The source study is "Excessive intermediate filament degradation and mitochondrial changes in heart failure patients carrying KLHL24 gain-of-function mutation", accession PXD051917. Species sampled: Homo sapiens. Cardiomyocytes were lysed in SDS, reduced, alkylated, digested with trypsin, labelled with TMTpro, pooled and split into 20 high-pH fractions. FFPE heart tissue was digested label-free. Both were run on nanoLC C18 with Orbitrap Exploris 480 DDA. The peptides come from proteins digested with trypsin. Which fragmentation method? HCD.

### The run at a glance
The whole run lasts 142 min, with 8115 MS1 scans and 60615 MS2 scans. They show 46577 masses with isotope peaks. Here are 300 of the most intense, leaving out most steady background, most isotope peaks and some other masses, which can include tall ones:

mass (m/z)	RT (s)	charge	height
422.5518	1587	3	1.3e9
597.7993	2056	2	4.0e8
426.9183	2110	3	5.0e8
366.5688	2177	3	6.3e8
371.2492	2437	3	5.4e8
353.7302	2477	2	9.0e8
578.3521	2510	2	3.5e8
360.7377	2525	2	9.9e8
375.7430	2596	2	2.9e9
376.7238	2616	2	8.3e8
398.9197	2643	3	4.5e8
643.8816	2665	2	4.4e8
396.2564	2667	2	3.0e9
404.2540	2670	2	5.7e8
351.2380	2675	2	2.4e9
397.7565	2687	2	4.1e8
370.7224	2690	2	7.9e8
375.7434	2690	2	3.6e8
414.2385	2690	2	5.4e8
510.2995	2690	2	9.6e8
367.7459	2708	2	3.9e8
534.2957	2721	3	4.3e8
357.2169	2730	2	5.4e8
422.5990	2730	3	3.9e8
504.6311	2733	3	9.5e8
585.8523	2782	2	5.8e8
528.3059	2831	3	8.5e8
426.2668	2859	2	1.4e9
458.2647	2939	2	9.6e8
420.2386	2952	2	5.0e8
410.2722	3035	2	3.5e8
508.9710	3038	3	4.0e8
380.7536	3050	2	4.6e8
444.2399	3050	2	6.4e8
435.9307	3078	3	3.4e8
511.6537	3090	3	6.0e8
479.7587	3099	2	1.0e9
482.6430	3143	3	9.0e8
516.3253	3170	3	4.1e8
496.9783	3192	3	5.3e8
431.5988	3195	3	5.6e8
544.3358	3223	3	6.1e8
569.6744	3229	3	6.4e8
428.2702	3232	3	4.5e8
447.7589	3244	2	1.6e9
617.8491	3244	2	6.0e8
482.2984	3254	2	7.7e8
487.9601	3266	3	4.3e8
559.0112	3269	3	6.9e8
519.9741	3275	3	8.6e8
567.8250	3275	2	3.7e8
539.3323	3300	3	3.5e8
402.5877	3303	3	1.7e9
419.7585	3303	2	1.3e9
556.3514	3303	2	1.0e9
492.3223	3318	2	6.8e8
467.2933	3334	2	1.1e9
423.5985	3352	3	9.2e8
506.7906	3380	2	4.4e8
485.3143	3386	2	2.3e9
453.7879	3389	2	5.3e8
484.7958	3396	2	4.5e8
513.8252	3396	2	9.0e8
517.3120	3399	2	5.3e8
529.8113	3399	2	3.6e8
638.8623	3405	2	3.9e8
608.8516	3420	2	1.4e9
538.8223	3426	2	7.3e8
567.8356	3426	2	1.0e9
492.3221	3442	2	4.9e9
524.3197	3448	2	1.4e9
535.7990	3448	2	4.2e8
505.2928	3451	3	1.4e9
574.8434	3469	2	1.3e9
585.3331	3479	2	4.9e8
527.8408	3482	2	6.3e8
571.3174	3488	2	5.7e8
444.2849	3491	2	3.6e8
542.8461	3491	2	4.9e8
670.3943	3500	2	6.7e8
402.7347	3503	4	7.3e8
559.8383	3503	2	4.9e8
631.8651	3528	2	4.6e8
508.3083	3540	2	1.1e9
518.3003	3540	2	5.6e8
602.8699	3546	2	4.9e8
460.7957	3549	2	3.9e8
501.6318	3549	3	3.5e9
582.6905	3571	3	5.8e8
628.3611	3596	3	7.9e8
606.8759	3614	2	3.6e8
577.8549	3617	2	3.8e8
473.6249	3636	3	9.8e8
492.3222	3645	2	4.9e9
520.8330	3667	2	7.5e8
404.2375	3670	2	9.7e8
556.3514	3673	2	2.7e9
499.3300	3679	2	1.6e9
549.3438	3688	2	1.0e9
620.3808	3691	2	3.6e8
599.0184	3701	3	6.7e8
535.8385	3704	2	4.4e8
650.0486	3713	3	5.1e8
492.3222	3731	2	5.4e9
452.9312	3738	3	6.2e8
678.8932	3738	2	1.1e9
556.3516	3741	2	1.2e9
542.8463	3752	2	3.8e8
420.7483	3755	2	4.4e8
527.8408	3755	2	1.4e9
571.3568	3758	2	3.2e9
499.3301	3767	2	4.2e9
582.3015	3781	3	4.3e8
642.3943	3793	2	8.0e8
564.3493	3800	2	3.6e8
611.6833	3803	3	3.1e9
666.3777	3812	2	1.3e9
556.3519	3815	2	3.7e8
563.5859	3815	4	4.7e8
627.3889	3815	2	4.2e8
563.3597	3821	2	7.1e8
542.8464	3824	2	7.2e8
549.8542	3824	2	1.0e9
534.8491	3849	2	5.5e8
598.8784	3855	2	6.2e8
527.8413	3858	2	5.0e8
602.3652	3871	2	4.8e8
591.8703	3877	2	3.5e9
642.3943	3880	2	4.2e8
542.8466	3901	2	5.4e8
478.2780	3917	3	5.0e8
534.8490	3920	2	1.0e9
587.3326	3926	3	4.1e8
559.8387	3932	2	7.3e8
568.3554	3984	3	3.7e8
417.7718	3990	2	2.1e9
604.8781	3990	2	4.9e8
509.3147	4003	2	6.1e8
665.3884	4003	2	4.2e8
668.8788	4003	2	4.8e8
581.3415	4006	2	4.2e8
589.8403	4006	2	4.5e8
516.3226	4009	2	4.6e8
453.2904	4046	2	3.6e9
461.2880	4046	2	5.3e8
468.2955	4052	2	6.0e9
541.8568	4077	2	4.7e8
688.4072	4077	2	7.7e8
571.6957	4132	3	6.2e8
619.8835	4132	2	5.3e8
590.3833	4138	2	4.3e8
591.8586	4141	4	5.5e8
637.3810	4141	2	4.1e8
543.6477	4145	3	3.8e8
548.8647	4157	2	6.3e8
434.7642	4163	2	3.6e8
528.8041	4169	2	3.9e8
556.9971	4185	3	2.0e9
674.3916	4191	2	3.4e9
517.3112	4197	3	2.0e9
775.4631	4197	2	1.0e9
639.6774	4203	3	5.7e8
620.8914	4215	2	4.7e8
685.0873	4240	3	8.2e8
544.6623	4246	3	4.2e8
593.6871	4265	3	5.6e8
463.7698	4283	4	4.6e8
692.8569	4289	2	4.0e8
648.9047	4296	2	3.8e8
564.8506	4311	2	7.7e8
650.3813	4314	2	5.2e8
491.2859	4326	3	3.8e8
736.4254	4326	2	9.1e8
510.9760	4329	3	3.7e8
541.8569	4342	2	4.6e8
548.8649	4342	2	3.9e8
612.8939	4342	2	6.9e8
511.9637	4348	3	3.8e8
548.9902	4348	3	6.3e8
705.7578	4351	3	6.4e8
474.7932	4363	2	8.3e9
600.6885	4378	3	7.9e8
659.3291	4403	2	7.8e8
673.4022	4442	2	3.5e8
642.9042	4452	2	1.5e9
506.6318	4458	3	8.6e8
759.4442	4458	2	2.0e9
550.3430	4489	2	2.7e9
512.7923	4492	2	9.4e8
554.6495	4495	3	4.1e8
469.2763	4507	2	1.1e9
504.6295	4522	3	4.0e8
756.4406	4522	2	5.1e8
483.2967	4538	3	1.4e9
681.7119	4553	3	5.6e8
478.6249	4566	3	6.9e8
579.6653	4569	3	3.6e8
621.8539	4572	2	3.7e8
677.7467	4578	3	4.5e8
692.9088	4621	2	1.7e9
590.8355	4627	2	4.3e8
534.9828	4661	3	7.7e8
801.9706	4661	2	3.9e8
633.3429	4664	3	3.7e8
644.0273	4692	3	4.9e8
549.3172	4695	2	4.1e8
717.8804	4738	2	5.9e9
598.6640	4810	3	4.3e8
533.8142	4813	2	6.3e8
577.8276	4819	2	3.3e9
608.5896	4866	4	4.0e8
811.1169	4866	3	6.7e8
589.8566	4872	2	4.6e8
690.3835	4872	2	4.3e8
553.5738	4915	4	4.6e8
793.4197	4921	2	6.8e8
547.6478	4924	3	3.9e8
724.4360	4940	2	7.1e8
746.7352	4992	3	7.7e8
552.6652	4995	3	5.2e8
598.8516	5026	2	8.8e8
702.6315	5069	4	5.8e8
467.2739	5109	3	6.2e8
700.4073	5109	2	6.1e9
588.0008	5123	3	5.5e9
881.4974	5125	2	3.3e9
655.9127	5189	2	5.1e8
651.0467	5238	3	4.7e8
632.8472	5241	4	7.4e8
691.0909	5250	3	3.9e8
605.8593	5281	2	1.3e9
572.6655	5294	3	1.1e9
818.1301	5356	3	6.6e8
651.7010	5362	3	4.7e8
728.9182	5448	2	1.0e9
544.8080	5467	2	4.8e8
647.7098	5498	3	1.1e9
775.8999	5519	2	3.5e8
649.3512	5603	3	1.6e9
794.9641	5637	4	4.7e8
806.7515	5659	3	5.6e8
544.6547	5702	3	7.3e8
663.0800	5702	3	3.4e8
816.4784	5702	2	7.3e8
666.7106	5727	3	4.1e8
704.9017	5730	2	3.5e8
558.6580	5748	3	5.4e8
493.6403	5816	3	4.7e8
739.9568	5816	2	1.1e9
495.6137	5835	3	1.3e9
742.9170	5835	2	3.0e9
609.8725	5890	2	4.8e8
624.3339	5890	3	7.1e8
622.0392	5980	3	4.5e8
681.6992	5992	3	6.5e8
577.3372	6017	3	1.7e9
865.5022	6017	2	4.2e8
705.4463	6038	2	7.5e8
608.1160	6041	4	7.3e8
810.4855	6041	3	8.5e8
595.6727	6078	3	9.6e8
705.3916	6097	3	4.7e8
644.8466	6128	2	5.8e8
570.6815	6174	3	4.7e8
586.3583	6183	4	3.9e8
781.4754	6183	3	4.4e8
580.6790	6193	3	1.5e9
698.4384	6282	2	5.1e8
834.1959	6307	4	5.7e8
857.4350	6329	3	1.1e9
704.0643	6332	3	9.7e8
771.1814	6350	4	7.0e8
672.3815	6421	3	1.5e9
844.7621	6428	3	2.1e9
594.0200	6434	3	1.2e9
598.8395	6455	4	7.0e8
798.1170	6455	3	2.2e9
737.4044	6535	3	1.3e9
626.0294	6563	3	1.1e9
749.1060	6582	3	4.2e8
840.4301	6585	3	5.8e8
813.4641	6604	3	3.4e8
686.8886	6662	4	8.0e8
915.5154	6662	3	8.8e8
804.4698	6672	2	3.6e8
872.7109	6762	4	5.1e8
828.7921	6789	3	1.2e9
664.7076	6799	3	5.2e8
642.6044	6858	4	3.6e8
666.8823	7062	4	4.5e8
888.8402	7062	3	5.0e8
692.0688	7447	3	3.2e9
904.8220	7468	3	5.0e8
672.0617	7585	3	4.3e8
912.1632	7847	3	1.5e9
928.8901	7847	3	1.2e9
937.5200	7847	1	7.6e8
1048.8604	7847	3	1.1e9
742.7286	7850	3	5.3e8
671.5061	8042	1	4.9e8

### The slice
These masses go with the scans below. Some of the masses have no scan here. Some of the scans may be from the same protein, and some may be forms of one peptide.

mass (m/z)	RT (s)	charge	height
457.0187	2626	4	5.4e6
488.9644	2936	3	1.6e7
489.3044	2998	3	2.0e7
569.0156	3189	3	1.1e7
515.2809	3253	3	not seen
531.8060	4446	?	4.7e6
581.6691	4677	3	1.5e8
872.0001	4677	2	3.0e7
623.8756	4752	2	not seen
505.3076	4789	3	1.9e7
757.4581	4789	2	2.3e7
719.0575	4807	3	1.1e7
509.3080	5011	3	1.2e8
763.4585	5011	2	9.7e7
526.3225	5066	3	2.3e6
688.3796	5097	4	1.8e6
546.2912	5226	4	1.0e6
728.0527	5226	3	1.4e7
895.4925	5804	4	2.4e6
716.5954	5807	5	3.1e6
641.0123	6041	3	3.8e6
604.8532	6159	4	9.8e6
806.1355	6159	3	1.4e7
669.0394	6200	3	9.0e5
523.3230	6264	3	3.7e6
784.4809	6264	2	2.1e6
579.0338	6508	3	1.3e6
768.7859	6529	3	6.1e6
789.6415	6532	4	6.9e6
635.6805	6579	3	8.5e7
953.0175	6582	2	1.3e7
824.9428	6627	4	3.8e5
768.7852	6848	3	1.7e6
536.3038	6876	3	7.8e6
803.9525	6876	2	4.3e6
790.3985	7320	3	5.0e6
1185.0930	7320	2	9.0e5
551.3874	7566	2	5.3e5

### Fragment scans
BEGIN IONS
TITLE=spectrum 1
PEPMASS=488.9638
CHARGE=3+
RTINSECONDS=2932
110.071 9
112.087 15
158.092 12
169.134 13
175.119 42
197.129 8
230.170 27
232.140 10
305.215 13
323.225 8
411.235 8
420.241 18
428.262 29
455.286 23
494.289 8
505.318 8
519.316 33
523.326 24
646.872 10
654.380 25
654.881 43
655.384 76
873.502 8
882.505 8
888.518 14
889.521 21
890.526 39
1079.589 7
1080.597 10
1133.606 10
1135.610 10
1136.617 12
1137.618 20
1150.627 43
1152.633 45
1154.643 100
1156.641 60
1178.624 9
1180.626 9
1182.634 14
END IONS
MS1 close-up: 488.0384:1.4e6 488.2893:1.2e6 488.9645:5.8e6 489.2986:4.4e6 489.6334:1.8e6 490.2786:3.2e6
Sequence: (+304.21)-DGK(+304.21)QPVGR - 99%
Protein: Aflatoxin B1 aldehyde reductase member 2 (AKR7A2, O43488) (or a close relative)
Fragment assignments:
imm(R-17): 112.087
y1-17: 158.092
y1: 175.119
y2: 232.140
whole tag: 305.215
y4-17: 411.235
b1: 420.241
y4: 428.262
b3^2: 455.286
b4^2: 519.316
y7^2: 523.326

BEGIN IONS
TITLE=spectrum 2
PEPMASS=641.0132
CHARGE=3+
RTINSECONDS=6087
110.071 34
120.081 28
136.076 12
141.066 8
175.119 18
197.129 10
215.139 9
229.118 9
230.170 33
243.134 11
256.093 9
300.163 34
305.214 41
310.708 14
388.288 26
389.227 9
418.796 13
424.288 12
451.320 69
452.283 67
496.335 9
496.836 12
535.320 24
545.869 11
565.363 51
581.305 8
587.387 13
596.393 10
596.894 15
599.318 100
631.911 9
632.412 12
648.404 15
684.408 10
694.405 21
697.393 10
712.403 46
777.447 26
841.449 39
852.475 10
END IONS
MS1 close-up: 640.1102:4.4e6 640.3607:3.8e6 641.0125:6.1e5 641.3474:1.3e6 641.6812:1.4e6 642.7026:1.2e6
Sequence: (+304.21)-FM(+15.99)IELDGTENK(+304.21) - 99%
Protein: Beta-enolase (ENO3, P13929)
Fragment assignments:
imm(F): 120.081
internal IE-28: 215.139
internal LD: 229.118
internal IE: 243.134
whole tag: 305.214
y4-18^2: 389.227
a1: 424.288
y1: 451.320
b1: 452.283
b2-64: 535.320
y2: 565.363
b2-18: 581.305
b2: 599.318
b3-64: 648.404
a3: 684.408
y3: 694.405
b3: 712.403
y4-18: 777.447
b4: 841.449
y5: 852.475

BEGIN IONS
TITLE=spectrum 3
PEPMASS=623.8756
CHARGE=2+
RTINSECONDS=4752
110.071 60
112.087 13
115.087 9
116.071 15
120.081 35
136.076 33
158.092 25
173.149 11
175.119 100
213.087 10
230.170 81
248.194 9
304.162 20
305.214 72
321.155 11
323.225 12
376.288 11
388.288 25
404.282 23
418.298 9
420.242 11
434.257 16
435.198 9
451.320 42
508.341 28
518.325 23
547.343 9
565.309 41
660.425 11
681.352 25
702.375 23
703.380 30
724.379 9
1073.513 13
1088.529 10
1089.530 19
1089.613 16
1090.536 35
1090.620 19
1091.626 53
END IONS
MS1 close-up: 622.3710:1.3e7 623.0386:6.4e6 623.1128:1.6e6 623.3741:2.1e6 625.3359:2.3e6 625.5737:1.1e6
Sequence: (+304.21)-EILQNVAR - 90%
Protein: Rapamycin-insensitive companion of mTOR (RICTOR, Q6R327)
Fragment assignments:
imm(R-17): 112.087
y1-17: 158.092
y1: 175.119
whole tag: 305.214
b1: 434.257
b2: 547.343
b3: 660.425

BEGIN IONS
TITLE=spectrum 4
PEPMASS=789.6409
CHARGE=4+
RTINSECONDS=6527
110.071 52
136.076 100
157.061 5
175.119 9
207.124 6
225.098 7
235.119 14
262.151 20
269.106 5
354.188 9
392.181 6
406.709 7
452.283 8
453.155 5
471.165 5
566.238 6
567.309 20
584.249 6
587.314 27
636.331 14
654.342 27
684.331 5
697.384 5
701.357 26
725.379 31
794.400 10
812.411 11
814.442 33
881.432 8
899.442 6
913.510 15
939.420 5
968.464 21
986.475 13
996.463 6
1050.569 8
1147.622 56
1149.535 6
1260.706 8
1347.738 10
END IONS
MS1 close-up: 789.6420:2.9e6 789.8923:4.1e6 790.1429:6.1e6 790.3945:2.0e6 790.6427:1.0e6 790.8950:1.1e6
Sequence: (+304.21)-FDSASSSYYLDMHSLPHVINPVESR - 99%
Protein: GPI-anchor transamidase component PIGS (PIGS, Q96S52)
Fragment assignments:
imm(H): 110.071
imm(Y): 136.076
y1: 175.119
internal PH-28: 207.124
internal HS: 225.098
internal PH: 235.119
y2: 262.151
internal MH: 269.106
internal YLD: 392.181
b1: 452.283
internal DMHS: 471.165
b2: 567.309
y5: 587.314
b3-18: 636.331
b3: 654.342
y6-17: 684.331
a4: 697.384
y6: 701.357
b4: 725.379
b5-18: 794.400
b5: 812.411
y7: 814.442
b6-18: 881.432
b6: 899.442
y8: 913.510
b14-18^2: 939.420
b7-18: 968.464
b7: 986.475
y9: 1050.569
y10: 1147.622
b8: 1149.535
y11: 1260.706
y12: 1347.738

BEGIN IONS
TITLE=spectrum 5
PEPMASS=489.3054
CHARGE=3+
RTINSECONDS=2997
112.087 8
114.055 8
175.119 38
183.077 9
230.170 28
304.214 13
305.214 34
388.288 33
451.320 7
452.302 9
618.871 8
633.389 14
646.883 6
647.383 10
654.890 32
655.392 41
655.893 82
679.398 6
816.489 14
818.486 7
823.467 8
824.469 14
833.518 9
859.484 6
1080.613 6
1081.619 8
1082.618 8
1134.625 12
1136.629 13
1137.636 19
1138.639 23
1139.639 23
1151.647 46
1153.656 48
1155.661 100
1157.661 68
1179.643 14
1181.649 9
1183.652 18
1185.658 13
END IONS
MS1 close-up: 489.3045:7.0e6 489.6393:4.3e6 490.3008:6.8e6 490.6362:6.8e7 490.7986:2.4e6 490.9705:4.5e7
Sequence: (+42.01)-ASK(+304.21)PEK(+304.21)R - 90%
Protein: Filamin-binding LIM protein 1 (FBLIM1, Q8WUP2)
Fragment assignments:
imm(R-17): 112.087
b1: 114.055
y1: 175.119
b2-18: 183.077
y2^2: 304.214
whole tag: 305.214
b3: 633.389
y4-17: 816.489
y4: 833.518
b5: 859.484

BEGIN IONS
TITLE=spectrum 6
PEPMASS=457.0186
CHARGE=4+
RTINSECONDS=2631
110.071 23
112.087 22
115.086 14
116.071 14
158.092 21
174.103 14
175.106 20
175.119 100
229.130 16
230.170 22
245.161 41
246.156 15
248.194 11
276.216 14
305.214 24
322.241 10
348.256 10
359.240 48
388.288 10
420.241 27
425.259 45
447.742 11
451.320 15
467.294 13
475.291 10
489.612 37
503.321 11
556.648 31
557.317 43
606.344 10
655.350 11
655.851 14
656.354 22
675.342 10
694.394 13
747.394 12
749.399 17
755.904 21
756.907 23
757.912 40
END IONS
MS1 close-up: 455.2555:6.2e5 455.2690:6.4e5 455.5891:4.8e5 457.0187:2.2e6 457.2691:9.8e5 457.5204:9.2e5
Sequence: (+304.21)-K(+304.21)REQSNDIAR - 90%
Protein: Chromobox protein homolog 5 (CBX5, P45973)
Fragment assignments:
imm(R-17): 112.087
y1-17: 158.092
y1: 175.119
y2-17: 229.130
y2: 246.156
whole tag: 305.214
y3: 359.240
b7^3: 489.612
b3-17^2: 503.321
y6: 675.342

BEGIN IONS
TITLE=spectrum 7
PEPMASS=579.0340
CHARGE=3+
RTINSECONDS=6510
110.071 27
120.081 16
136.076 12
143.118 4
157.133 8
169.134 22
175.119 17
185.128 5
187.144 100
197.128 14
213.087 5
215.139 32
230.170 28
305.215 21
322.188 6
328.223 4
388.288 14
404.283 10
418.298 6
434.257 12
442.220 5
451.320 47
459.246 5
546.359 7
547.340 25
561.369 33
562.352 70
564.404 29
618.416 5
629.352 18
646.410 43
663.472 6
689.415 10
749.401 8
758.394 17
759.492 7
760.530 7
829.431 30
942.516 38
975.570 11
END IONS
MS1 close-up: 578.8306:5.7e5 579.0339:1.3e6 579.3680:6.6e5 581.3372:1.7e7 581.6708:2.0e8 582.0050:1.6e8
Sequence: (+304.21)-ELVITDPVIK(+304.21) - 99%
Protein: Arginine-glutamic acid dipeptide repeats protein (RERE, Q9P2R6)
Fragment assignments:
whole tag: 305.215
b1: 434.257
y1: 451.320
b2: 547.340
y2: 564.404
a3: 618.416
b3: 646.410
y3: 663.472
b4: 759.492
y4: 760.530
b6: 975.570

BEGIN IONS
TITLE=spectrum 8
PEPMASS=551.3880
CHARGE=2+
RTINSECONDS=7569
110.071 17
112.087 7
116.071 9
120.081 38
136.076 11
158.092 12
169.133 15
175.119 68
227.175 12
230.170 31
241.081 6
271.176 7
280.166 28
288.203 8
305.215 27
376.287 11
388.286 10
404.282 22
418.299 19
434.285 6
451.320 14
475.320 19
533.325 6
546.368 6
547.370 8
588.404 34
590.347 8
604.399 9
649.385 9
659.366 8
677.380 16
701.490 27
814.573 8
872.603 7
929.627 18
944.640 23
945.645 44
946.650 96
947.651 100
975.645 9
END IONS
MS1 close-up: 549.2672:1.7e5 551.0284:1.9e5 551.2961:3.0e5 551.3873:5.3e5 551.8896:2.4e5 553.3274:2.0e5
Sequence: (+304.21)-GLLLLLR - 55%; else (+304.21)-GLLILLR - 10%; else (+304.21)-GLILLIR - 10%; else (+304.21)-GLILLLR - 10%
Protein: Rapamycin-insensitive companion of mTOR (RICTOR, Q6R327) (or a close relative)
Fragment assignments for the leading candidate:
imm(R-17): 112.087
y1-17: 158.092
y1: 175.119
y2-17: 271.176
y2: 288.203
whole tag: 305.215
b2: 475.320
b3: 588.404
b4: 701.490
b5: 814.573

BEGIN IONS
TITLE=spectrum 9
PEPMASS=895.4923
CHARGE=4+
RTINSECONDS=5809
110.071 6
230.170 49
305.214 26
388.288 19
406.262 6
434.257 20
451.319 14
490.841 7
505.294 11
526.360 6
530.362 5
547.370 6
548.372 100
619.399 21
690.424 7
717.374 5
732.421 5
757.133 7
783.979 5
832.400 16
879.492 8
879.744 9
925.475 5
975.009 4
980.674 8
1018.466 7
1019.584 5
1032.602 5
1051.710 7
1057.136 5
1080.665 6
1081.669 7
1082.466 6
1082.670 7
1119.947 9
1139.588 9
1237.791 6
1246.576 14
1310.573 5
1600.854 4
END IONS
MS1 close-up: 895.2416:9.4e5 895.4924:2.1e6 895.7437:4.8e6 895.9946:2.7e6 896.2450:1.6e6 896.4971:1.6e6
Sequence: (+304.21)-EAM(+15.99)EDGEIDGNK(+304.21)VTLDWAK(+304.21)PK(+304.21) - 99%
Protein: Nucleolin (NCL, P19338)
Fragment assignments:
whole tag: 305.214
a1: 406.262
b1: 434.257
y1: 451.319
y3^2: 490.841
b2: 505.294
y4^2: 526.360
y2-18: 530.362
y2: 548.372
y5^2: 619.399
internal WAK(+304.21): 690.424
b4-64: 717.374
y12^3: 757.133
y8^2: 783.979
b5-64: 832.400
prec-64^4: 879.492
prec-64^4+i: 879.744
y3: 980.674
b7-64: 1018.466
y4: 1051.710
b7: 1082.466
y5: 1237.791
b9-64: 1246.576
b9: 1310.573

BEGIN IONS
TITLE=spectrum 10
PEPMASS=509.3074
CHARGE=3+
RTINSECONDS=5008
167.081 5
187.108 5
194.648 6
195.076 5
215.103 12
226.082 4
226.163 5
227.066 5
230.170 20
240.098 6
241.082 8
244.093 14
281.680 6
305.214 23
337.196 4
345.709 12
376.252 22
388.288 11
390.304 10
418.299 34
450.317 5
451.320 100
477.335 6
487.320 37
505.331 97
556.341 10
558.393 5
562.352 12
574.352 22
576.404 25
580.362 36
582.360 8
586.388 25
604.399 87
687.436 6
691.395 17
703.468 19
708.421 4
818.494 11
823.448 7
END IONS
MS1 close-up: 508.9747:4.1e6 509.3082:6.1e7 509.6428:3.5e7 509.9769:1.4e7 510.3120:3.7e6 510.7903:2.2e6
Sequence: (+304.21)-LSVVDQEK(+304.21) - 99%
Protein: Beta-enolase (ENO3, P13929)
Fragment assignments:
internal SV: 187.108
internal VD: 215.103
y1^2: 226.163
internal DQ: 244.093
y2-18^2: 281.680
whole tag: 305.214
y3-18^2: 345.709
a1: 390.304
b1: 418.299
y1: 451.320
a2: 477.335
b2-18: 487.320
b2: 505.331
y2-18: 562.352
a3: 576.404
y2: 580.362
b3-18: 586.388
b3: 604.399
y3-17: 691.395
b4: 703.468
y3: 708.421
b5: 818.494
y4: 823.448

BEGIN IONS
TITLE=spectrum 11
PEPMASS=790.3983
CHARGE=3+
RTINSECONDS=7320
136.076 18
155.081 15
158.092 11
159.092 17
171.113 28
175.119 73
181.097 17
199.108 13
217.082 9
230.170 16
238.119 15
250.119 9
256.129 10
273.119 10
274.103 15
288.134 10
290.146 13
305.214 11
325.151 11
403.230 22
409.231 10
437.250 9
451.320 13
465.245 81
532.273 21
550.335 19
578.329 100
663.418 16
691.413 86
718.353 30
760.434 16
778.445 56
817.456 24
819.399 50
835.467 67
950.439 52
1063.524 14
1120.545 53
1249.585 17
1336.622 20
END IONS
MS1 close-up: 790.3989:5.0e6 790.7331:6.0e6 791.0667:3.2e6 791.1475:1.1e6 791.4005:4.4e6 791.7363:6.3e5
Sequence: (+304.21)-C(+57.02)LLSGPTSEGLMTWELDR - 99%
Protein: GPI-anchor transamidase component PIGS (PIGS, Q96S52)
Fragment assignments:
internal GP: 155.081
y1-17: 158.092
imm(W): 159.092
internal GL: 171.113
y1: 175.119
internal PT-18: 181.097
internal PT: 199.108
internal SE: 217.082
internal GPT-18: 238.119
internal GPT: 256.129
y2-17: 273.119
internal SEG: 274.103
internal TW: 288.134
y2: 290.146
whole tag: 305.214
y3: 403.230
a1: 437.250
b1: 465.245
y4: 532.273
a2: 550.335
b2: 578.329
a3: 663.418
b3: 691.413
y5: 718.353
b4-18: 760.434
b4: 778.445
b5-18: 817.456
y6: 819.399
b5: 835.467
y7: 950.439
y8: 1063.524
y9: 1120.545
y10: 1249.585
y11: 1336.622

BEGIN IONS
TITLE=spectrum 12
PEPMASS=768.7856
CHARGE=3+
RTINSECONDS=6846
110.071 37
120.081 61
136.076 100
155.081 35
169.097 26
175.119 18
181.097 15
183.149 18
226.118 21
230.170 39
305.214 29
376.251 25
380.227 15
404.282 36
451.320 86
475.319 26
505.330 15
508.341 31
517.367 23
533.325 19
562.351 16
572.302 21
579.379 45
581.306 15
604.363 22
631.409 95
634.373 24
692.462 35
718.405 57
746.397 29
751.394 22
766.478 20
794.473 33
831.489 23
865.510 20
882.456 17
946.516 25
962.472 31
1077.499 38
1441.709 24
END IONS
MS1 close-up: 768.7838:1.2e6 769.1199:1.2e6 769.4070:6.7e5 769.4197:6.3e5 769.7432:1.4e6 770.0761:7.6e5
Sequence: (+304.21)-AVENIN(+0.98)NTLGPALLQK(+304.21) - 95%
Protein: Beta-enolase (ENO3, P13929)
Fragment assignments:
internal GPA: 226.118
whole tag: 305.214
b1: 376.251
y1: 451.320
b2: 475.319
y2-17: 562.351
y2: 579.379
b3: 604.363
y3: 692.462
b4: 718.405
b5: 831.489
b6: 946.516

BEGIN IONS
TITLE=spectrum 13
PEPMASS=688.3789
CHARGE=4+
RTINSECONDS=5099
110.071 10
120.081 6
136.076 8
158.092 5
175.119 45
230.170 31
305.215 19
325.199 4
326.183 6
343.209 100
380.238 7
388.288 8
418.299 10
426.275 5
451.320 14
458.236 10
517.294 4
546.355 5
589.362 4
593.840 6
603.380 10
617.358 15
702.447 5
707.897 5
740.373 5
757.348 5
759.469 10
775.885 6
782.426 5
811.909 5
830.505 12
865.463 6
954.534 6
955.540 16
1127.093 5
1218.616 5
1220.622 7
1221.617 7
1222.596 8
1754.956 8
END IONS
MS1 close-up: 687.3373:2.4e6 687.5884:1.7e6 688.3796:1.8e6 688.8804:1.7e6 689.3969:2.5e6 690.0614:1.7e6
Sequence: (+304.21)-NGK(+304.21)YDLDFK(+304.21)SPDDPAR - 90%
Protein: Beta-enolase (ENO3, P13929)
Fragment assignments:
imm(F): 120.081
imm(Y): 136.076
y1-17: 158.092
y1: 175.119
whole tag: 305.215
y3-18: 325.199
y3-17: 326.183
y3: 343.209
y4: 458.236
b5^2: 593.840
b7^2: 707.897
y7: 757.348

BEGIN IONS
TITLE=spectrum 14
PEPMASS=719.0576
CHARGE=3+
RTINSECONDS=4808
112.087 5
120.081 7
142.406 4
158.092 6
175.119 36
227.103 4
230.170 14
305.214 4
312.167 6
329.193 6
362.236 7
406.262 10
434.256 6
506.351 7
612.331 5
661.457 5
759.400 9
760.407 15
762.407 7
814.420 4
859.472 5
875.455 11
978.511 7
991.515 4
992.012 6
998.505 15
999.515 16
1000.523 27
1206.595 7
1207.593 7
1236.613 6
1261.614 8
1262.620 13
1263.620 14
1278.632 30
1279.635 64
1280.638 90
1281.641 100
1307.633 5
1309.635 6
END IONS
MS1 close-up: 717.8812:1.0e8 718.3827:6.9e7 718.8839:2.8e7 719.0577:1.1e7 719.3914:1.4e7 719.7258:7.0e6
Sequence: (+304.21)-TPEAGLAGRPSPWTTPGR - 90%
Protein: Filamin-binding LIM protein 1 (FBLIM1, Q8WUP2)
Fragment assignments:
imm(R-17): 112.087
y1-17: 158.092
y1: 175.119
whole tag: 305.214
y3-17: 312.167
y3: 329.193
b1: 406.262
y15^2: 762.407
y7: 814.420
y17^2: 875.455
y9: 998.505
y9+i: 999.515

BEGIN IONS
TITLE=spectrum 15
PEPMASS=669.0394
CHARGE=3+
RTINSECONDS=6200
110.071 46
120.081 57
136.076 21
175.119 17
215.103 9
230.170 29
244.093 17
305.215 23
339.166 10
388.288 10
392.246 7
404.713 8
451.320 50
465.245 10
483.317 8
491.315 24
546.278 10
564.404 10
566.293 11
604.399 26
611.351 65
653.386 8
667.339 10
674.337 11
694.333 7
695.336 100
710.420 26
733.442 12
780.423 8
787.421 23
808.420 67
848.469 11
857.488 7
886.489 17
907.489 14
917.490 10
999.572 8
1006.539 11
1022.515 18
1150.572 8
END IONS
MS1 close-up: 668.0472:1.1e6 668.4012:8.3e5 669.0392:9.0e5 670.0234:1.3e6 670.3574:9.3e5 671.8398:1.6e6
Sequence: (+304.21)-SVLEDSALVLQYHAR - 99%
Protein: Torsin-4A (TOR4A, Q9NXH8)
Fragment assignments:
imm(H): 110.071
imm(Y): 136.076
y1: 175.119
whole tag: 305.215
b1: 392.246
b2: 491.315
y4: 546.278
b3: 604.399
y5: 674.337
b4: 733.442
y6: 787.421
b5: 848.469
y7: 886.489
b14-17^2: 907.489
b6-18: 917.490
y8: 999.572
b7: 1006.539
Likely interfering peptide: (+304.21)-C(+57.02)TEIVDQFVC(+57.02)K(+304.21)/3 at m/z 669.69, with y1 451.320, b2 566.293, y2 611.351, b3 695.336, y3 710.420, b4 808.420, y4 857.488, b6 1022.515, b7 1150.572

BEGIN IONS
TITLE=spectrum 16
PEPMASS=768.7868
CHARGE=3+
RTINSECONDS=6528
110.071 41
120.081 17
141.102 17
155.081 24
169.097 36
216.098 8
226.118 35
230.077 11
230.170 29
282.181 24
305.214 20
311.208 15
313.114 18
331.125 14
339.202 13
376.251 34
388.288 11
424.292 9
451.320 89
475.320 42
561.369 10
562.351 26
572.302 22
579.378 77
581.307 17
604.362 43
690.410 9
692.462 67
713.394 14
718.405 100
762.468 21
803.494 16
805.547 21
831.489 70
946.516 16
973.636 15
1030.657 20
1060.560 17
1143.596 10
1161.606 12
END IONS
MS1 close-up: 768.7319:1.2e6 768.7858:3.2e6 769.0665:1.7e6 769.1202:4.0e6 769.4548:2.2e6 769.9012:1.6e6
The same precursor as scan 12, but 5 min earlier. The peaks in common include scan 12's b2, b3, b4, b5, b6, y1, y2 and y3.
Sequence: (+304.21)-AVENIN(+0.98)NTLGPALLQK(+304.21) - 95%
Protein: Beta-enolase (ENO3, P13929)
Fragment assignments:
internal PA-28: 141.102
internal GP: 155.081
internal PA: 169.097
internal NT: 216.098
internal GPA: 226.118
internal N(+0.98)N: 230.077
internal PAL: 282.181
whole tag: 305.214
internal N(+0.98)NT-18: 313.114
internal N(+0.98)NT: 331.125
internal LGPA: 339.202
b1: 376.251
y1: 451.320
b2: 475.320
y2-18: 561.369
y2-17: 562.351
y2: 579.378
b3: 604.362
a4: 690.410
y3: 692.462
b4: 718.405
a5: 803.494
y4: 805.547
b5: 831.489
b6: 946.516
y6: 973.636
y7: 1030.657
b7: 1060.560
b8-18: 1143.596
b8: 1161.606

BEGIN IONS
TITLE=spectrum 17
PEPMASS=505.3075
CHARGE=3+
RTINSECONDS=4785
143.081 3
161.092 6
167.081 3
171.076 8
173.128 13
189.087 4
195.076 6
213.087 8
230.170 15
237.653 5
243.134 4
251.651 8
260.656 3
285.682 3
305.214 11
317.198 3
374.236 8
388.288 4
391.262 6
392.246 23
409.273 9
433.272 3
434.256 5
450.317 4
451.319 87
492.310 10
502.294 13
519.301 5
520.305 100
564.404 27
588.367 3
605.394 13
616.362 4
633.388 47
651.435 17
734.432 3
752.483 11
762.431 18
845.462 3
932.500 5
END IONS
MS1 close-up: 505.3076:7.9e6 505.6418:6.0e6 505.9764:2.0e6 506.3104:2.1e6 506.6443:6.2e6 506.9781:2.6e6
Sequence: (+304.21)-SQLETSLK(+304.21) - 99%
Protein: Aflatoxin B1 aldehyde reductase member 2 (AKR7A2, O43488) (or a close relative)
Fragment assignments:
internal TS-28: 161.092
internal TS-18: 171.076
internal TS: 189.087
internal LE: 243.134
whole tag: 305.214
b1: 392.246
y1: 451.319
a2: 492.310
b2-18: 502.294
b2: 520.305
y2: 564.404
a3: 605.394
b3-17: 616.362
b3: 633.388
y3: 651.435
a4: 734.432
y4: 752.483
b4: 762.431
b5-18: 845.462
b6-18: 932.500

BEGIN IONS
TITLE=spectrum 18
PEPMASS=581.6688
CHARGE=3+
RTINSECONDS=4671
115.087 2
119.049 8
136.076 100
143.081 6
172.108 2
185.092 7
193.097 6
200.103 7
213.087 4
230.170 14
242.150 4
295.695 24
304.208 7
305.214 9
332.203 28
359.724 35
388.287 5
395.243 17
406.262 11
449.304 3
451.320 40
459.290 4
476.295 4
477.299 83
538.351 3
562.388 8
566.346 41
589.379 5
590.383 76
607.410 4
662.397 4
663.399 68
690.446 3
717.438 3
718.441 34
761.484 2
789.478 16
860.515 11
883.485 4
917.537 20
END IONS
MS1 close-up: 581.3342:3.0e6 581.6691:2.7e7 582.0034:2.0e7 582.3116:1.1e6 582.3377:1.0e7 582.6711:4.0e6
Sequence: (+304.21)-TAIQAAGYPDK(+304.21) - 99%
Protein: Beta-enolase (ENO3, P13929)
Fragment assignments:
internal AA-28: 115.087
imm(Y): 136.076
internal AA: 143.081
internal QA-28: 172.108
internal PD-28: 185.092
internal QA: 200.103
internal PD: 213.087
internal IQ: 242.150
whole tag: 305.214
y3^2: 332.203
b1: 406.262
a2: 449.304
y1: 451.320
b2-18: 459.290
b2: 477.299
a3: 562.388
y2: 566.346
b3: 590.383
y3: 663.399
a4: 690.446
b4: 718.441
a5: 761.484
b5: 789.478
b6: 860.515
y5: 883.485
b7: 917.537

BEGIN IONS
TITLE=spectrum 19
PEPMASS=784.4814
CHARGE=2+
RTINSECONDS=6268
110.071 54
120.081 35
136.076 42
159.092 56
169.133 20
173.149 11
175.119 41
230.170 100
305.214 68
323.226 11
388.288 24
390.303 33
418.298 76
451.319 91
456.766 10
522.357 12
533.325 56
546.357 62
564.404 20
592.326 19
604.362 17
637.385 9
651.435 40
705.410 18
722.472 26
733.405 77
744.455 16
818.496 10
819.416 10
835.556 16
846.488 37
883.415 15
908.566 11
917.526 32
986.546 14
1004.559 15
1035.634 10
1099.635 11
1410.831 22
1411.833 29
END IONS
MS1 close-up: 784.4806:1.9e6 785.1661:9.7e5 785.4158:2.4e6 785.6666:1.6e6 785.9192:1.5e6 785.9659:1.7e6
Sequence: (+304.21)-IDAEIASLK(+304.21) - 99%
Protein: Coiled-coil domain-containing protein 90B, mitochondrial (CCDC90B, Q9GZT6)
Fragment assignments:
whole tag: 305.214
a1: 390.303
b1: 418.298
y1: 451.319
b2: 533.325
y2: 564.404
b3: 604.362
y3: 651.435
a4: 705.410
y4: 722.472
b4: 733.405
a5: 818.496
y5: 835.556
b5: 846.488
b6: 917.526
b7-18: 986.546
b7: 1004.559
y7: 1035.634
b8-18: 1099.635

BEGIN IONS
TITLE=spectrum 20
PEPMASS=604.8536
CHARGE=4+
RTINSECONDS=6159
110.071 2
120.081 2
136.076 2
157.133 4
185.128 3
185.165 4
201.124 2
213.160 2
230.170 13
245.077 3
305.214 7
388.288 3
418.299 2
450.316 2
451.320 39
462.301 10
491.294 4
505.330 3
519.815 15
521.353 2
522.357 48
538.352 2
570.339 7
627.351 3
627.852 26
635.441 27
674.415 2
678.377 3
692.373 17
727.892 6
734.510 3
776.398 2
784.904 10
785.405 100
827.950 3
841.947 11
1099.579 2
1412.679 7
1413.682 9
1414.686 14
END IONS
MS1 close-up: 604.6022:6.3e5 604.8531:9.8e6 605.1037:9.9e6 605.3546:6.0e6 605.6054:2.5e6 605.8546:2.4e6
Sequence: (+304.21)-WK(+304.21)DTDEADLVLAK(+304.21) - 99%
Protein: Chromobox protein homolog 5 (CBX5, P45973)
Fragment assignments:
internal LA-28: 157.133
internal LA: 185.128
internal LV-28: 185.165
internal LV: 213.160
internal DE: 245.077
whole tag: 305.214
y1: 451.320
b2^2: 462.301
b1: 491.294
y2-17: 505.330
b3^2: 519.815
y2: 522.357
b4^2: 570.339
b5^2: 627.852
y3: 635.441
b6^2: 692.373
b7^2: 727.892
y4: 734.510
b8-18^2: 776.398
b8^2: 785.405
b9^2: 841.947

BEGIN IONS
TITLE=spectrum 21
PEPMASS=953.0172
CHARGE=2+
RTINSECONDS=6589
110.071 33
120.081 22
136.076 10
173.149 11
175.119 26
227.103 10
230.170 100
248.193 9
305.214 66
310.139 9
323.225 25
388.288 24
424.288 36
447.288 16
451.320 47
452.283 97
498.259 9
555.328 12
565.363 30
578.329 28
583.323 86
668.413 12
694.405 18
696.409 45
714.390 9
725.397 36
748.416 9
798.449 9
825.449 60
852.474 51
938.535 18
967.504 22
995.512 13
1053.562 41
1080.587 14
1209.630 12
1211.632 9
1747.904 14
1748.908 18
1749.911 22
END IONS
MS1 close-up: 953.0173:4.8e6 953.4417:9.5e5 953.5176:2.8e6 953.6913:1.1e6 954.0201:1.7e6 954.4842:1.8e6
Against scan 2, this peptide measures about 16.00 Da lighter. The peaks in common include scan 2's b1, y1, y2, y3 and y5. Shifted by that mass: scan 2's b2 to 583.323, b3 to 696.409, b4 to 825.449.
Sequence: (+304.21)-FMIELDGTENK(+304.21) - 99%
Protein: Beta-enolase (ENO3, P13929)
Fragment assignments:
imm(F): 120.081
whole tag: 305.214
a1: 424.288
y1: 451.320
b1: 452.283
a2: 555.328
y2: 565.363
b2: 583.323
a3: 668.413
y3: 694.405
b3: 696.409
b4: 825.449
y5: 852.474
b5: 938.535
y6: 967.504
b6: 1053.562
y7: 1080.587
y8: 1209.630
b8: 1211.632

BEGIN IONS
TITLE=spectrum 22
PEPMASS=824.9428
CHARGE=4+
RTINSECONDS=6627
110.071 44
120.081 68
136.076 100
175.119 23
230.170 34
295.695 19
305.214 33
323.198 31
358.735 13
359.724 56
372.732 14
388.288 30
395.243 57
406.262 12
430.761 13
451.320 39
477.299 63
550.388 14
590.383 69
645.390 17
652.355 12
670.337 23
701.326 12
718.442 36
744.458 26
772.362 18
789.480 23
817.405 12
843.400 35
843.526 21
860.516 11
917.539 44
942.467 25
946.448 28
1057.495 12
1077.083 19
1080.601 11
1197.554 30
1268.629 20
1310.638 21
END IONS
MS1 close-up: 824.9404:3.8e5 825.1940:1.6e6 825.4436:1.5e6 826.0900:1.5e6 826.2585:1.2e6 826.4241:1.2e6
Relative to scan 18, the neutral mass is about 1553.76 Da heavier. The peaks in common include scan 18's b1, b2, b3, b4, b5, b6 and b7.
Sequence: (+304.21)-TAIQAAGYPDK(+304.21)VVIGM(+15.99)DVAASEFYR - 99%
Protein: Beta-enolase (ENO3, P13929)
Fragment assignments:
imm(F): 120.081
imm(Y): 136.076
y1: 175.119
whole tag: 305.214
b1: 406.262
b2: 477.299
b3: 590.383
internal PDK(+304.21): 645.390
y5: 701.326
b4: 718.442
internal PDK(+304.21)V: 744.458
y6: 772.362
b5: 789.480
y7: 843.400
internal PDK(+304.21)VV: 843.526
b6: 860.516
b7: 917.539
y8: 942.467
y9: 1057.495
b8: 1080.601
y11-64: 1197.554
y12-64: 1310.638

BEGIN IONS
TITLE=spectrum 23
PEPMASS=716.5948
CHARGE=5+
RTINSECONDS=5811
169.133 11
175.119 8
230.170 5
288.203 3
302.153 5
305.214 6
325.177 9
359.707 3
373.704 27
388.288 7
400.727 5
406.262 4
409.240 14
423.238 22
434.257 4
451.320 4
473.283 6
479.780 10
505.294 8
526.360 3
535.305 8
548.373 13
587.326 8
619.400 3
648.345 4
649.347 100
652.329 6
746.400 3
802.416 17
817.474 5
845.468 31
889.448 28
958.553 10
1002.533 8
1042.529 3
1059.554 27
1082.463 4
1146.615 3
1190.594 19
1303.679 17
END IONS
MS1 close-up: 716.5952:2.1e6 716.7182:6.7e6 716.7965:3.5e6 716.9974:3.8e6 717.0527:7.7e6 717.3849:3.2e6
The same neutral mass as scan 9, in a different charge state and at about the same time. Shared peaks include scan 9's b1, b2, b7, y1, y2, y4^2 and y5^2.
Sequence: (+304.21)-EAM(+15.99)EDGEIDGNK(+304.21)VTLDWAK(+304.21)PK(+304.21) - 90%
Protein: Nucleolin (NCL, P19338)
Fragment assignments:
whole tag: 305.214
a1: 406.262
b1: 434.257
y1: 451.320
b2: 505.294
y4^2: 526.360
y2: 548.373
y5^2: 619.400
b3: 652.329
b7: 1082.463

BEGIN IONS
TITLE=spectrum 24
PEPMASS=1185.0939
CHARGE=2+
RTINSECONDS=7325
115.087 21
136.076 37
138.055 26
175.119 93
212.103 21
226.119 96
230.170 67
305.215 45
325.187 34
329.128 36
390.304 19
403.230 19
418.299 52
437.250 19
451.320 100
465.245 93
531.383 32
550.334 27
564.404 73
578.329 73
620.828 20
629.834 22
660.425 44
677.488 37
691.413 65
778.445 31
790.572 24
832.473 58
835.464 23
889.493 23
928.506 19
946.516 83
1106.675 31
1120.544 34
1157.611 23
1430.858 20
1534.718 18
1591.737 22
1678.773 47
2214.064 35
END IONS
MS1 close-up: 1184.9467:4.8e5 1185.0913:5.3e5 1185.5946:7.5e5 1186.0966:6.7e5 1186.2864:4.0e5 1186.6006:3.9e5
The same neutral mass as scan 11, in a different charge state and at about the same time. Shared peaks include scan 11's b1, b2, b3, b4, b5, y1, y3 and y9.
Sequence: (+304.21)-C(+57.02)LLSGPTSEGLMTWELDR - 90%
Protein: GPI-anchor transamidase component PIGS (PIGS, Q96S52)
Fragment assignments:
y1: 175.119
whole tag: 305.215
y3: 403.230
a1: 437.250
b1: 465.245
a2: 550.334
b2: 578.329
b3: 691.413
b4: 778.445
b5: 835.464
y9: 1120.544
y13: 1534.718
y14: 1591.737
y15: 1678.773
Likely interfering peptide: (+304.21)-LLEGDGGPNTGGMGAYC(+57.02)PAPQVSNDLLLK(+304.21)/3 at m/z 1184.95, with y1 451.320, b2 531.383, y2 564.404, b3 660.425, y3 677.488, y4 790.572, b5 832.473, b6 889.493, b7 946.516, y7 1106.675, b9 1157.611, y10 1430.858

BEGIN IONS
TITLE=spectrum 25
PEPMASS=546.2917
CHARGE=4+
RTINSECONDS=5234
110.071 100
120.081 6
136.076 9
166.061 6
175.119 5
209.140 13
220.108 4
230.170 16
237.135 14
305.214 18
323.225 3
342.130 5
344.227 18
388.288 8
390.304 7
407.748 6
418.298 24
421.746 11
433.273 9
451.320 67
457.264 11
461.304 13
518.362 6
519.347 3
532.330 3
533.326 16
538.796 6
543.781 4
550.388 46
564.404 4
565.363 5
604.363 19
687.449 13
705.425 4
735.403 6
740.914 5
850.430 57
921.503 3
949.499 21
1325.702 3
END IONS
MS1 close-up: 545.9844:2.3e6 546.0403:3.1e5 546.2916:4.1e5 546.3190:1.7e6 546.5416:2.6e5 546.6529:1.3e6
Sequence: (+304.21)-LTWHAYPEDAENK(+304.21) - 99%
Protein: Chromobox protein homolog 5 (CBX5, P45973)
Fragment assignments:
imm(H): 110.071
imm(Y): 136.076
whole tag: 305.214
internal PED: 342.130
a1: 390.304
b1: 418.298
b4^2: 421.746
y1: 451.320
b5^2: 457.264
b2: 519.347
b6^2: 538.796
y2: 565.363
b3: 705.425
Likely interfering peptide: (+304.21)-IDAMDVHVK(+304.21)/3 at m/z 545.98, with b2 533.326, y2 550.388, b3 604.363, y3 687.449, b4 735.403, b5 850.430, b6 949.499

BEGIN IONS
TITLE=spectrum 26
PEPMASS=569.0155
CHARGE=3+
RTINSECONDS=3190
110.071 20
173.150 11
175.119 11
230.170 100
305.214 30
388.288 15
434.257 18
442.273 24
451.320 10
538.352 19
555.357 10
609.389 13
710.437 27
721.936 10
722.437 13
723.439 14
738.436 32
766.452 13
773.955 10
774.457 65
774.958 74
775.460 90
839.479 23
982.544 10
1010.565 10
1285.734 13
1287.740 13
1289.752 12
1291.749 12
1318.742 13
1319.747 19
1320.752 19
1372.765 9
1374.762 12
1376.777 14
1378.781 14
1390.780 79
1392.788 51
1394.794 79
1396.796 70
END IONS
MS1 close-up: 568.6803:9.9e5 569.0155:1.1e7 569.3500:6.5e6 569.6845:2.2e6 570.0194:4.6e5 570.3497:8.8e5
Sequence: (+304.21)-EK(+304.21)ETAK(+304.21)S - 90%
Protein: Chromobox protein homolog 5 (CBX5, P45973) (or a close relative)
Fragment assignments:
whole tag: 305.214
b1: 434.257
y2: 538.352
y3: 609.389
y4: 710.437
y5: 839.479

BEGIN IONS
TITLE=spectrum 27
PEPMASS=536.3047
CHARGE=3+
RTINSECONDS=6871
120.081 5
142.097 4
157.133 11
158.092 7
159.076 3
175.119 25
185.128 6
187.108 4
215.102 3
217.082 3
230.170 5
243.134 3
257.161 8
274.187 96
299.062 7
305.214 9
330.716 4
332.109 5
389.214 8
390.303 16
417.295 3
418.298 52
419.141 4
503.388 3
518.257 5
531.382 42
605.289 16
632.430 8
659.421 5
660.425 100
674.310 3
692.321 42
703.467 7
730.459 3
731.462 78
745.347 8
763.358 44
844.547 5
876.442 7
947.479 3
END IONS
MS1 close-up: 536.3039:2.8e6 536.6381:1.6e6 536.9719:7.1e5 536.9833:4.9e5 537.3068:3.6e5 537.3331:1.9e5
Sequence: (+304.21)-ILEALASSEDVR - 99%
Protein: Leucyl-cystinyl aminopeptidase (LNPEP, Q9UIQ6)
Fragment assignments:
internal AL-28: 157.133
y1-17: 158.092
internal AS: 159.076
y1: 175.119
internal AL: 185.128
internal DV-28: 187.108
internal DV: 215.102
internal SE: 217.082
internal LE: 243.134
y2-17: 257.161
y2: 274.187
whole tag: 305.214
internal SED: 332.109
y3: 389.214
a1: 390.303
b1: 418.298
internal SSED: 419.141
a2: 503.388
y4: 518.257
b2: 531.382
y5: 605.289
a3: 632.430
b3: 660.425
y6-18: 674.310
y6: 692.321
a4: 703.467
b4: 731.462
y7-18: 745.347
y7: 763.358
b5: 844.547
y8: 876.442
y9: 947.479

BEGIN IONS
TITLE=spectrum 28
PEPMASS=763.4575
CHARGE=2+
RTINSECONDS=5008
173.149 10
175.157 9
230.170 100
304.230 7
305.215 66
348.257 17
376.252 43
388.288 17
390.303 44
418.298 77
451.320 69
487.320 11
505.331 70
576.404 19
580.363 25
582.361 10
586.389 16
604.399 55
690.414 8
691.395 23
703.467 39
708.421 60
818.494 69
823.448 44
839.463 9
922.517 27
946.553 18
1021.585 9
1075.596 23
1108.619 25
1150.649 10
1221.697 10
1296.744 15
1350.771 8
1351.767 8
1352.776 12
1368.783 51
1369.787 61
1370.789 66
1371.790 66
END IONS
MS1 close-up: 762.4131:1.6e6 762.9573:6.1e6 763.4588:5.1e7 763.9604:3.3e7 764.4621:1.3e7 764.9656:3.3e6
Same neutral mass as scan 10, in a different charge state and at about the same time. Shared peaks include scan 10's b2, b3, b4, b5, y1, y2, y3 and y4.
Sequence: (+304.21)-LSVVDQEK(+304.21) - 99%
Protein: Beta-enolase (ENO3, P13929)
Fragment assignments:
whole tag: 305.215
a1: 390.303
b1: 418.298
y1: 451.320
b2-18: 487.320
b2: 505.331
a3: 576.404
y2: 580.363
b3-18: 586.389
b3: 604.399
y3-18: 690.414
y3-17: 691.395
b4: 703.467
y3: 708.421
b5: 818.494
y4: 823.448
y5: 922.517
b6: 946.553
y6: 1021.585
b7: 1075.596
y7: 1108.619

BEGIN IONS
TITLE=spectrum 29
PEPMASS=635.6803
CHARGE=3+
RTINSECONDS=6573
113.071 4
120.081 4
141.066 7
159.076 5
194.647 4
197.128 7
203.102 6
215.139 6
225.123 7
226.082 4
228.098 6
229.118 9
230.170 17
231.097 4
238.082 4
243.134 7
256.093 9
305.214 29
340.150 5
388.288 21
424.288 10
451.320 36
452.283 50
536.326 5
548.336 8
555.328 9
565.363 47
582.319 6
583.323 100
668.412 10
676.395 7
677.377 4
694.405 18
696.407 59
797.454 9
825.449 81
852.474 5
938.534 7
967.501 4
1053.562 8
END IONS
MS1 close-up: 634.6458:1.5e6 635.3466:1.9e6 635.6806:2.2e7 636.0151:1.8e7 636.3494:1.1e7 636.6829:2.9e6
The same neutral mass as scan 21, in a different charge state and at about the same time. The peaks in common include that scan's b4, b5, b6, y1, y2, y3, y5 and y6.
Sequence: (+304.21)-FMIELDGTENK(+304.21) - 99%
Protein: Beta-enolase (ENO3, P13929)
Fragment assignments:
imm(F): 120.081
internal GT-18: 141.066
internal GT: 159.076
internal TE-28: 203.102
internal IE-28: 215.139
internal IE-18: 225.123
internal LD: 229.118
internal TE: 231.097
internal IE: 243.134
whole tag: 305.214
a1: 424.288
y1: 451.320
b1: 452.283
y2-17: 548.336
a2: 555.328
y2: 565.363
b2: 583.323
a3: 668.412
y3-18: 676.395
y3-17: 677.377
y3: 694.405
b3: 696.407
a4: 797.454
b4: 825.449
y5: 852.474
b5: 938.534
y6: 967.501
b6: 1053.562

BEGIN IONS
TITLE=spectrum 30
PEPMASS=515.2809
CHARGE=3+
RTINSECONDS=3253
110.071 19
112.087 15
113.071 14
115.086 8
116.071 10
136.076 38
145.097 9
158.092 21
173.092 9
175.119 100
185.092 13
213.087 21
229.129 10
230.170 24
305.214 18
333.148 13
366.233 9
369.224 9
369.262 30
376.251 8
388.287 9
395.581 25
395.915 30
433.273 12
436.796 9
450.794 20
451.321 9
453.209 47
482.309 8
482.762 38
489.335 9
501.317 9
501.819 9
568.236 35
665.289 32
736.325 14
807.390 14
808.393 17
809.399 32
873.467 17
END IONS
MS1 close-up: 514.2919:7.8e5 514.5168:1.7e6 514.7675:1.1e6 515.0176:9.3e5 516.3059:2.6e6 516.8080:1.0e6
Sequence: no peptide assigned

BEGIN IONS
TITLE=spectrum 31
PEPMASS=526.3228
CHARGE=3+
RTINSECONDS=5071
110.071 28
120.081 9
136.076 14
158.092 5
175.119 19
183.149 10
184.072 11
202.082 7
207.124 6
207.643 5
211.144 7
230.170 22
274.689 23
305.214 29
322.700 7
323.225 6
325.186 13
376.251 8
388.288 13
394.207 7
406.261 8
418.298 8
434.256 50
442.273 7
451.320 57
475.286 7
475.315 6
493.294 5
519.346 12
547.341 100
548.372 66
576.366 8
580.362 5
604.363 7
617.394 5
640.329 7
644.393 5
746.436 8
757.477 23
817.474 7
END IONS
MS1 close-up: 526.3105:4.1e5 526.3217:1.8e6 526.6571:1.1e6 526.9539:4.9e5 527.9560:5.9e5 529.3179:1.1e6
Sequence: (+304.21)-EIPLNSAPK(+304.21) - 99%
Protein: Protein SYS1 homolog (SYS1, Q8N2H4)
Fragment assignments:
internal IP-28: 183.149
internal NS-18: 184.072
internal NS: 202.082
internal IP: 211.144
y2^2: 274.689
whole tag: 305.214
internal PLN: 325.186
a1: 406.261
b1: 434.256
y1: 451.320
a2: 519.346
b2: 547.341
y2: 548.372
b3: 644.393
b4: 757.477

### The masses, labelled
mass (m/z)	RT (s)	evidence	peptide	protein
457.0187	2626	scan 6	(+304.21)-K(+304.21)REQSNDIAR	CBX5
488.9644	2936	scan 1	(+304.21)-DGK(+304.21)QPVGR	AKR7A2 (or a close relative)
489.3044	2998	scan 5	(+42.01)-ASK(+304.21)PEK(+304.21)R	FBLIM1
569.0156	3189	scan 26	(+304.21)-EK(+304.21)ETAK(+304.21)S	CBX5 (or a close relative)
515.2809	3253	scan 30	no label	-
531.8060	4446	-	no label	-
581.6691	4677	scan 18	(+304.21)-TAIQAAGYPDK(+304.21)	ENO3
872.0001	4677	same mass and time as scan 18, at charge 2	(+304.21)-TAIQAAGYPDK(+304.21)	ENO3
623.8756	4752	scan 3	(+304.21)-EILQNVAR	RICTOR
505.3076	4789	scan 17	(+304.21)-SQLETSLK(+304.21)	AKR7A2 (or a close relative)
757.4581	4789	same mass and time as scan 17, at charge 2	(+304.21)-SQLETSLK(+304.21)	AKR7A2 (or a close relative)
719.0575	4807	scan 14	(+304.21)-TPEAGLAGRPSPWTTPGR	FBLIM1
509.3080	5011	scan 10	(+304.21)-LSVVDQEK(+304.21)	ENO3
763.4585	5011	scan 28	(+304.21)-LSVVDQEK(+304.21)	ENO3
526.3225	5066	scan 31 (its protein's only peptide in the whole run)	(+304.21)-EIPLNSAPK(+304.21)	SYS1 (rests on one peptide)
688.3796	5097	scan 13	(+304.21)-NGK(+304.21)YDLDFK(+304.21)SPDDPAR	ENO3
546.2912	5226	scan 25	(+304.21)-LTWHAYPEDAENK(+304.21)	CBX5
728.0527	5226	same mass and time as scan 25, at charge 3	(+304.21)-LTWHAYPEDAENK(+304.21)	CBX5
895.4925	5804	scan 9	(+304.21)-EAM(+15.99)EDGEIDGNK(+304.21)VTLDWAK(+304.21)PK(+304.21)	NCL
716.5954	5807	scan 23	(+304.21)-EAM(+15.99)EDGEIDGNK(+304.21)VTLDWAK(+304.21)PK(+304.21)	NCL
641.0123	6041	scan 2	(+304.21)-FM(+15.99)IELDGTENK(+304.21)	ENO3
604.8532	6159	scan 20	(+304.21)-WK(+304.21)DTDEADLVLAK(+304.21)	CBX5
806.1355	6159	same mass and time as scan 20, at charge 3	(+304.21)-WK(+304.21)DTDEADLVLAK(+304.21)	CBX5
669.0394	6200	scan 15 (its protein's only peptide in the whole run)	(+304.21)-SVLEDSALVLQYHAR	TOR4A (rests on one peptide)
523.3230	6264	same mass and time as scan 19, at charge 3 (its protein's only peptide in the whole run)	(+304.21)-IDAEIASLK(+304.21)	CCDC90B (rests on one peptide)
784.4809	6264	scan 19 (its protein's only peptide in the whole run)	(+304.21)-IDAEIASLK(+304.21)	CCDC90B (rests on one peptide)
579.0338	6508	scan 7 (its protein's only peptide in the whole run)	(+304.21)-ELVITDPVIK(+304.21)	RERE (rests on one peptide)
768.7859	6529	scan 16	(+304.21)-AVENIN(+0.98)NTLGPALLQK(+304.21)	ENO3
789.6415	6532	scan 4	(+304.21)-FDSASSSYYLDMHSLPHVINPVESR	PIGS
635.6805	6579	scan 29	(+304.21)-FMIELDGTENK(+304.21)	ENO3
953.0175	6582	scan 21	(+304.21)-FMIELDGTENK(+304.21)	ENO3
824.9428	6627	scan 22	(+304.21)-TAIQAAGYPDK(+304.21)VVIGM(+15.99)DVAASEFYR	ENO3
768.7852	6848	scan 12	(+304.21)-AVENIN(+0.98)NTLGPALLQK(+304.21)	ENO3
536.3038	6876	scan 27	(+304.21)-ILEALASSEDVR	LNPEP
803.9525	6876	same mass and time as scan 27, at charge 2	(+304.21)-ILEALASSEDVR	LNPEP
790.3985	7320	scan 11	(+304.21)-C(+57.02)LLSGPTSEGLMTWELDR	PIGS
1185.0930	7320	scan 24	(+304.21)-C(+57.02)LLSGPTSEGLMTWELDR	PIGS
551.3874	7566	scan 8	(+304.21)-GLLLLLR (I or L uncertain)	RICTOR (or a close relative)

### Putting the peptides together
- Scans 1 and 17: 2 peptides of Aflatoxin B1 aldehyde reductase member 2 (AKR7A2, O43488). These scans cover residues 121-128 and 243-250 of its 359 residues. Each could also come from a close relative.
- Scans 2, 10, 12, 13, 16, 18, 21, 22, 28 and 29: 6 peptides of Beta-enolase (ENO3, P13929). These scans cover residues 65-80, 82-89, 93-103 and 229-269 of its 434 residues.
- Scans 3 and 8: 2 peptides of Rapamycin-insensitive companion of mTOR (RICTOR, Q6R327). These scans cover residues 40-47 and 801-807 of its 1708 residues. 1 of the peptides could also come from a close relative.
- Scans 4, 11 and 24: 2 peptides of GPI-anchor transamidase component PIGS (PIGS, Q96S52). These scans cover residues 286-310 and 408-425 of its 555 residues.
- Scans 5 and 14: 2 peptides of Filamin-binding LIM protein 1 (FBLIM1, Q8WUP2). These scans cover residues 2-8 and 51-68 of its 373 residues.
- Scans 6, 20, 25 and 26: 4 peptides of Chromobox protein homolog 5 (CBX5, P45973). These scans cover residues 106-115, 142-154 and 172-191 of its 191 residues. 1 of the peptides could also come from a close relative.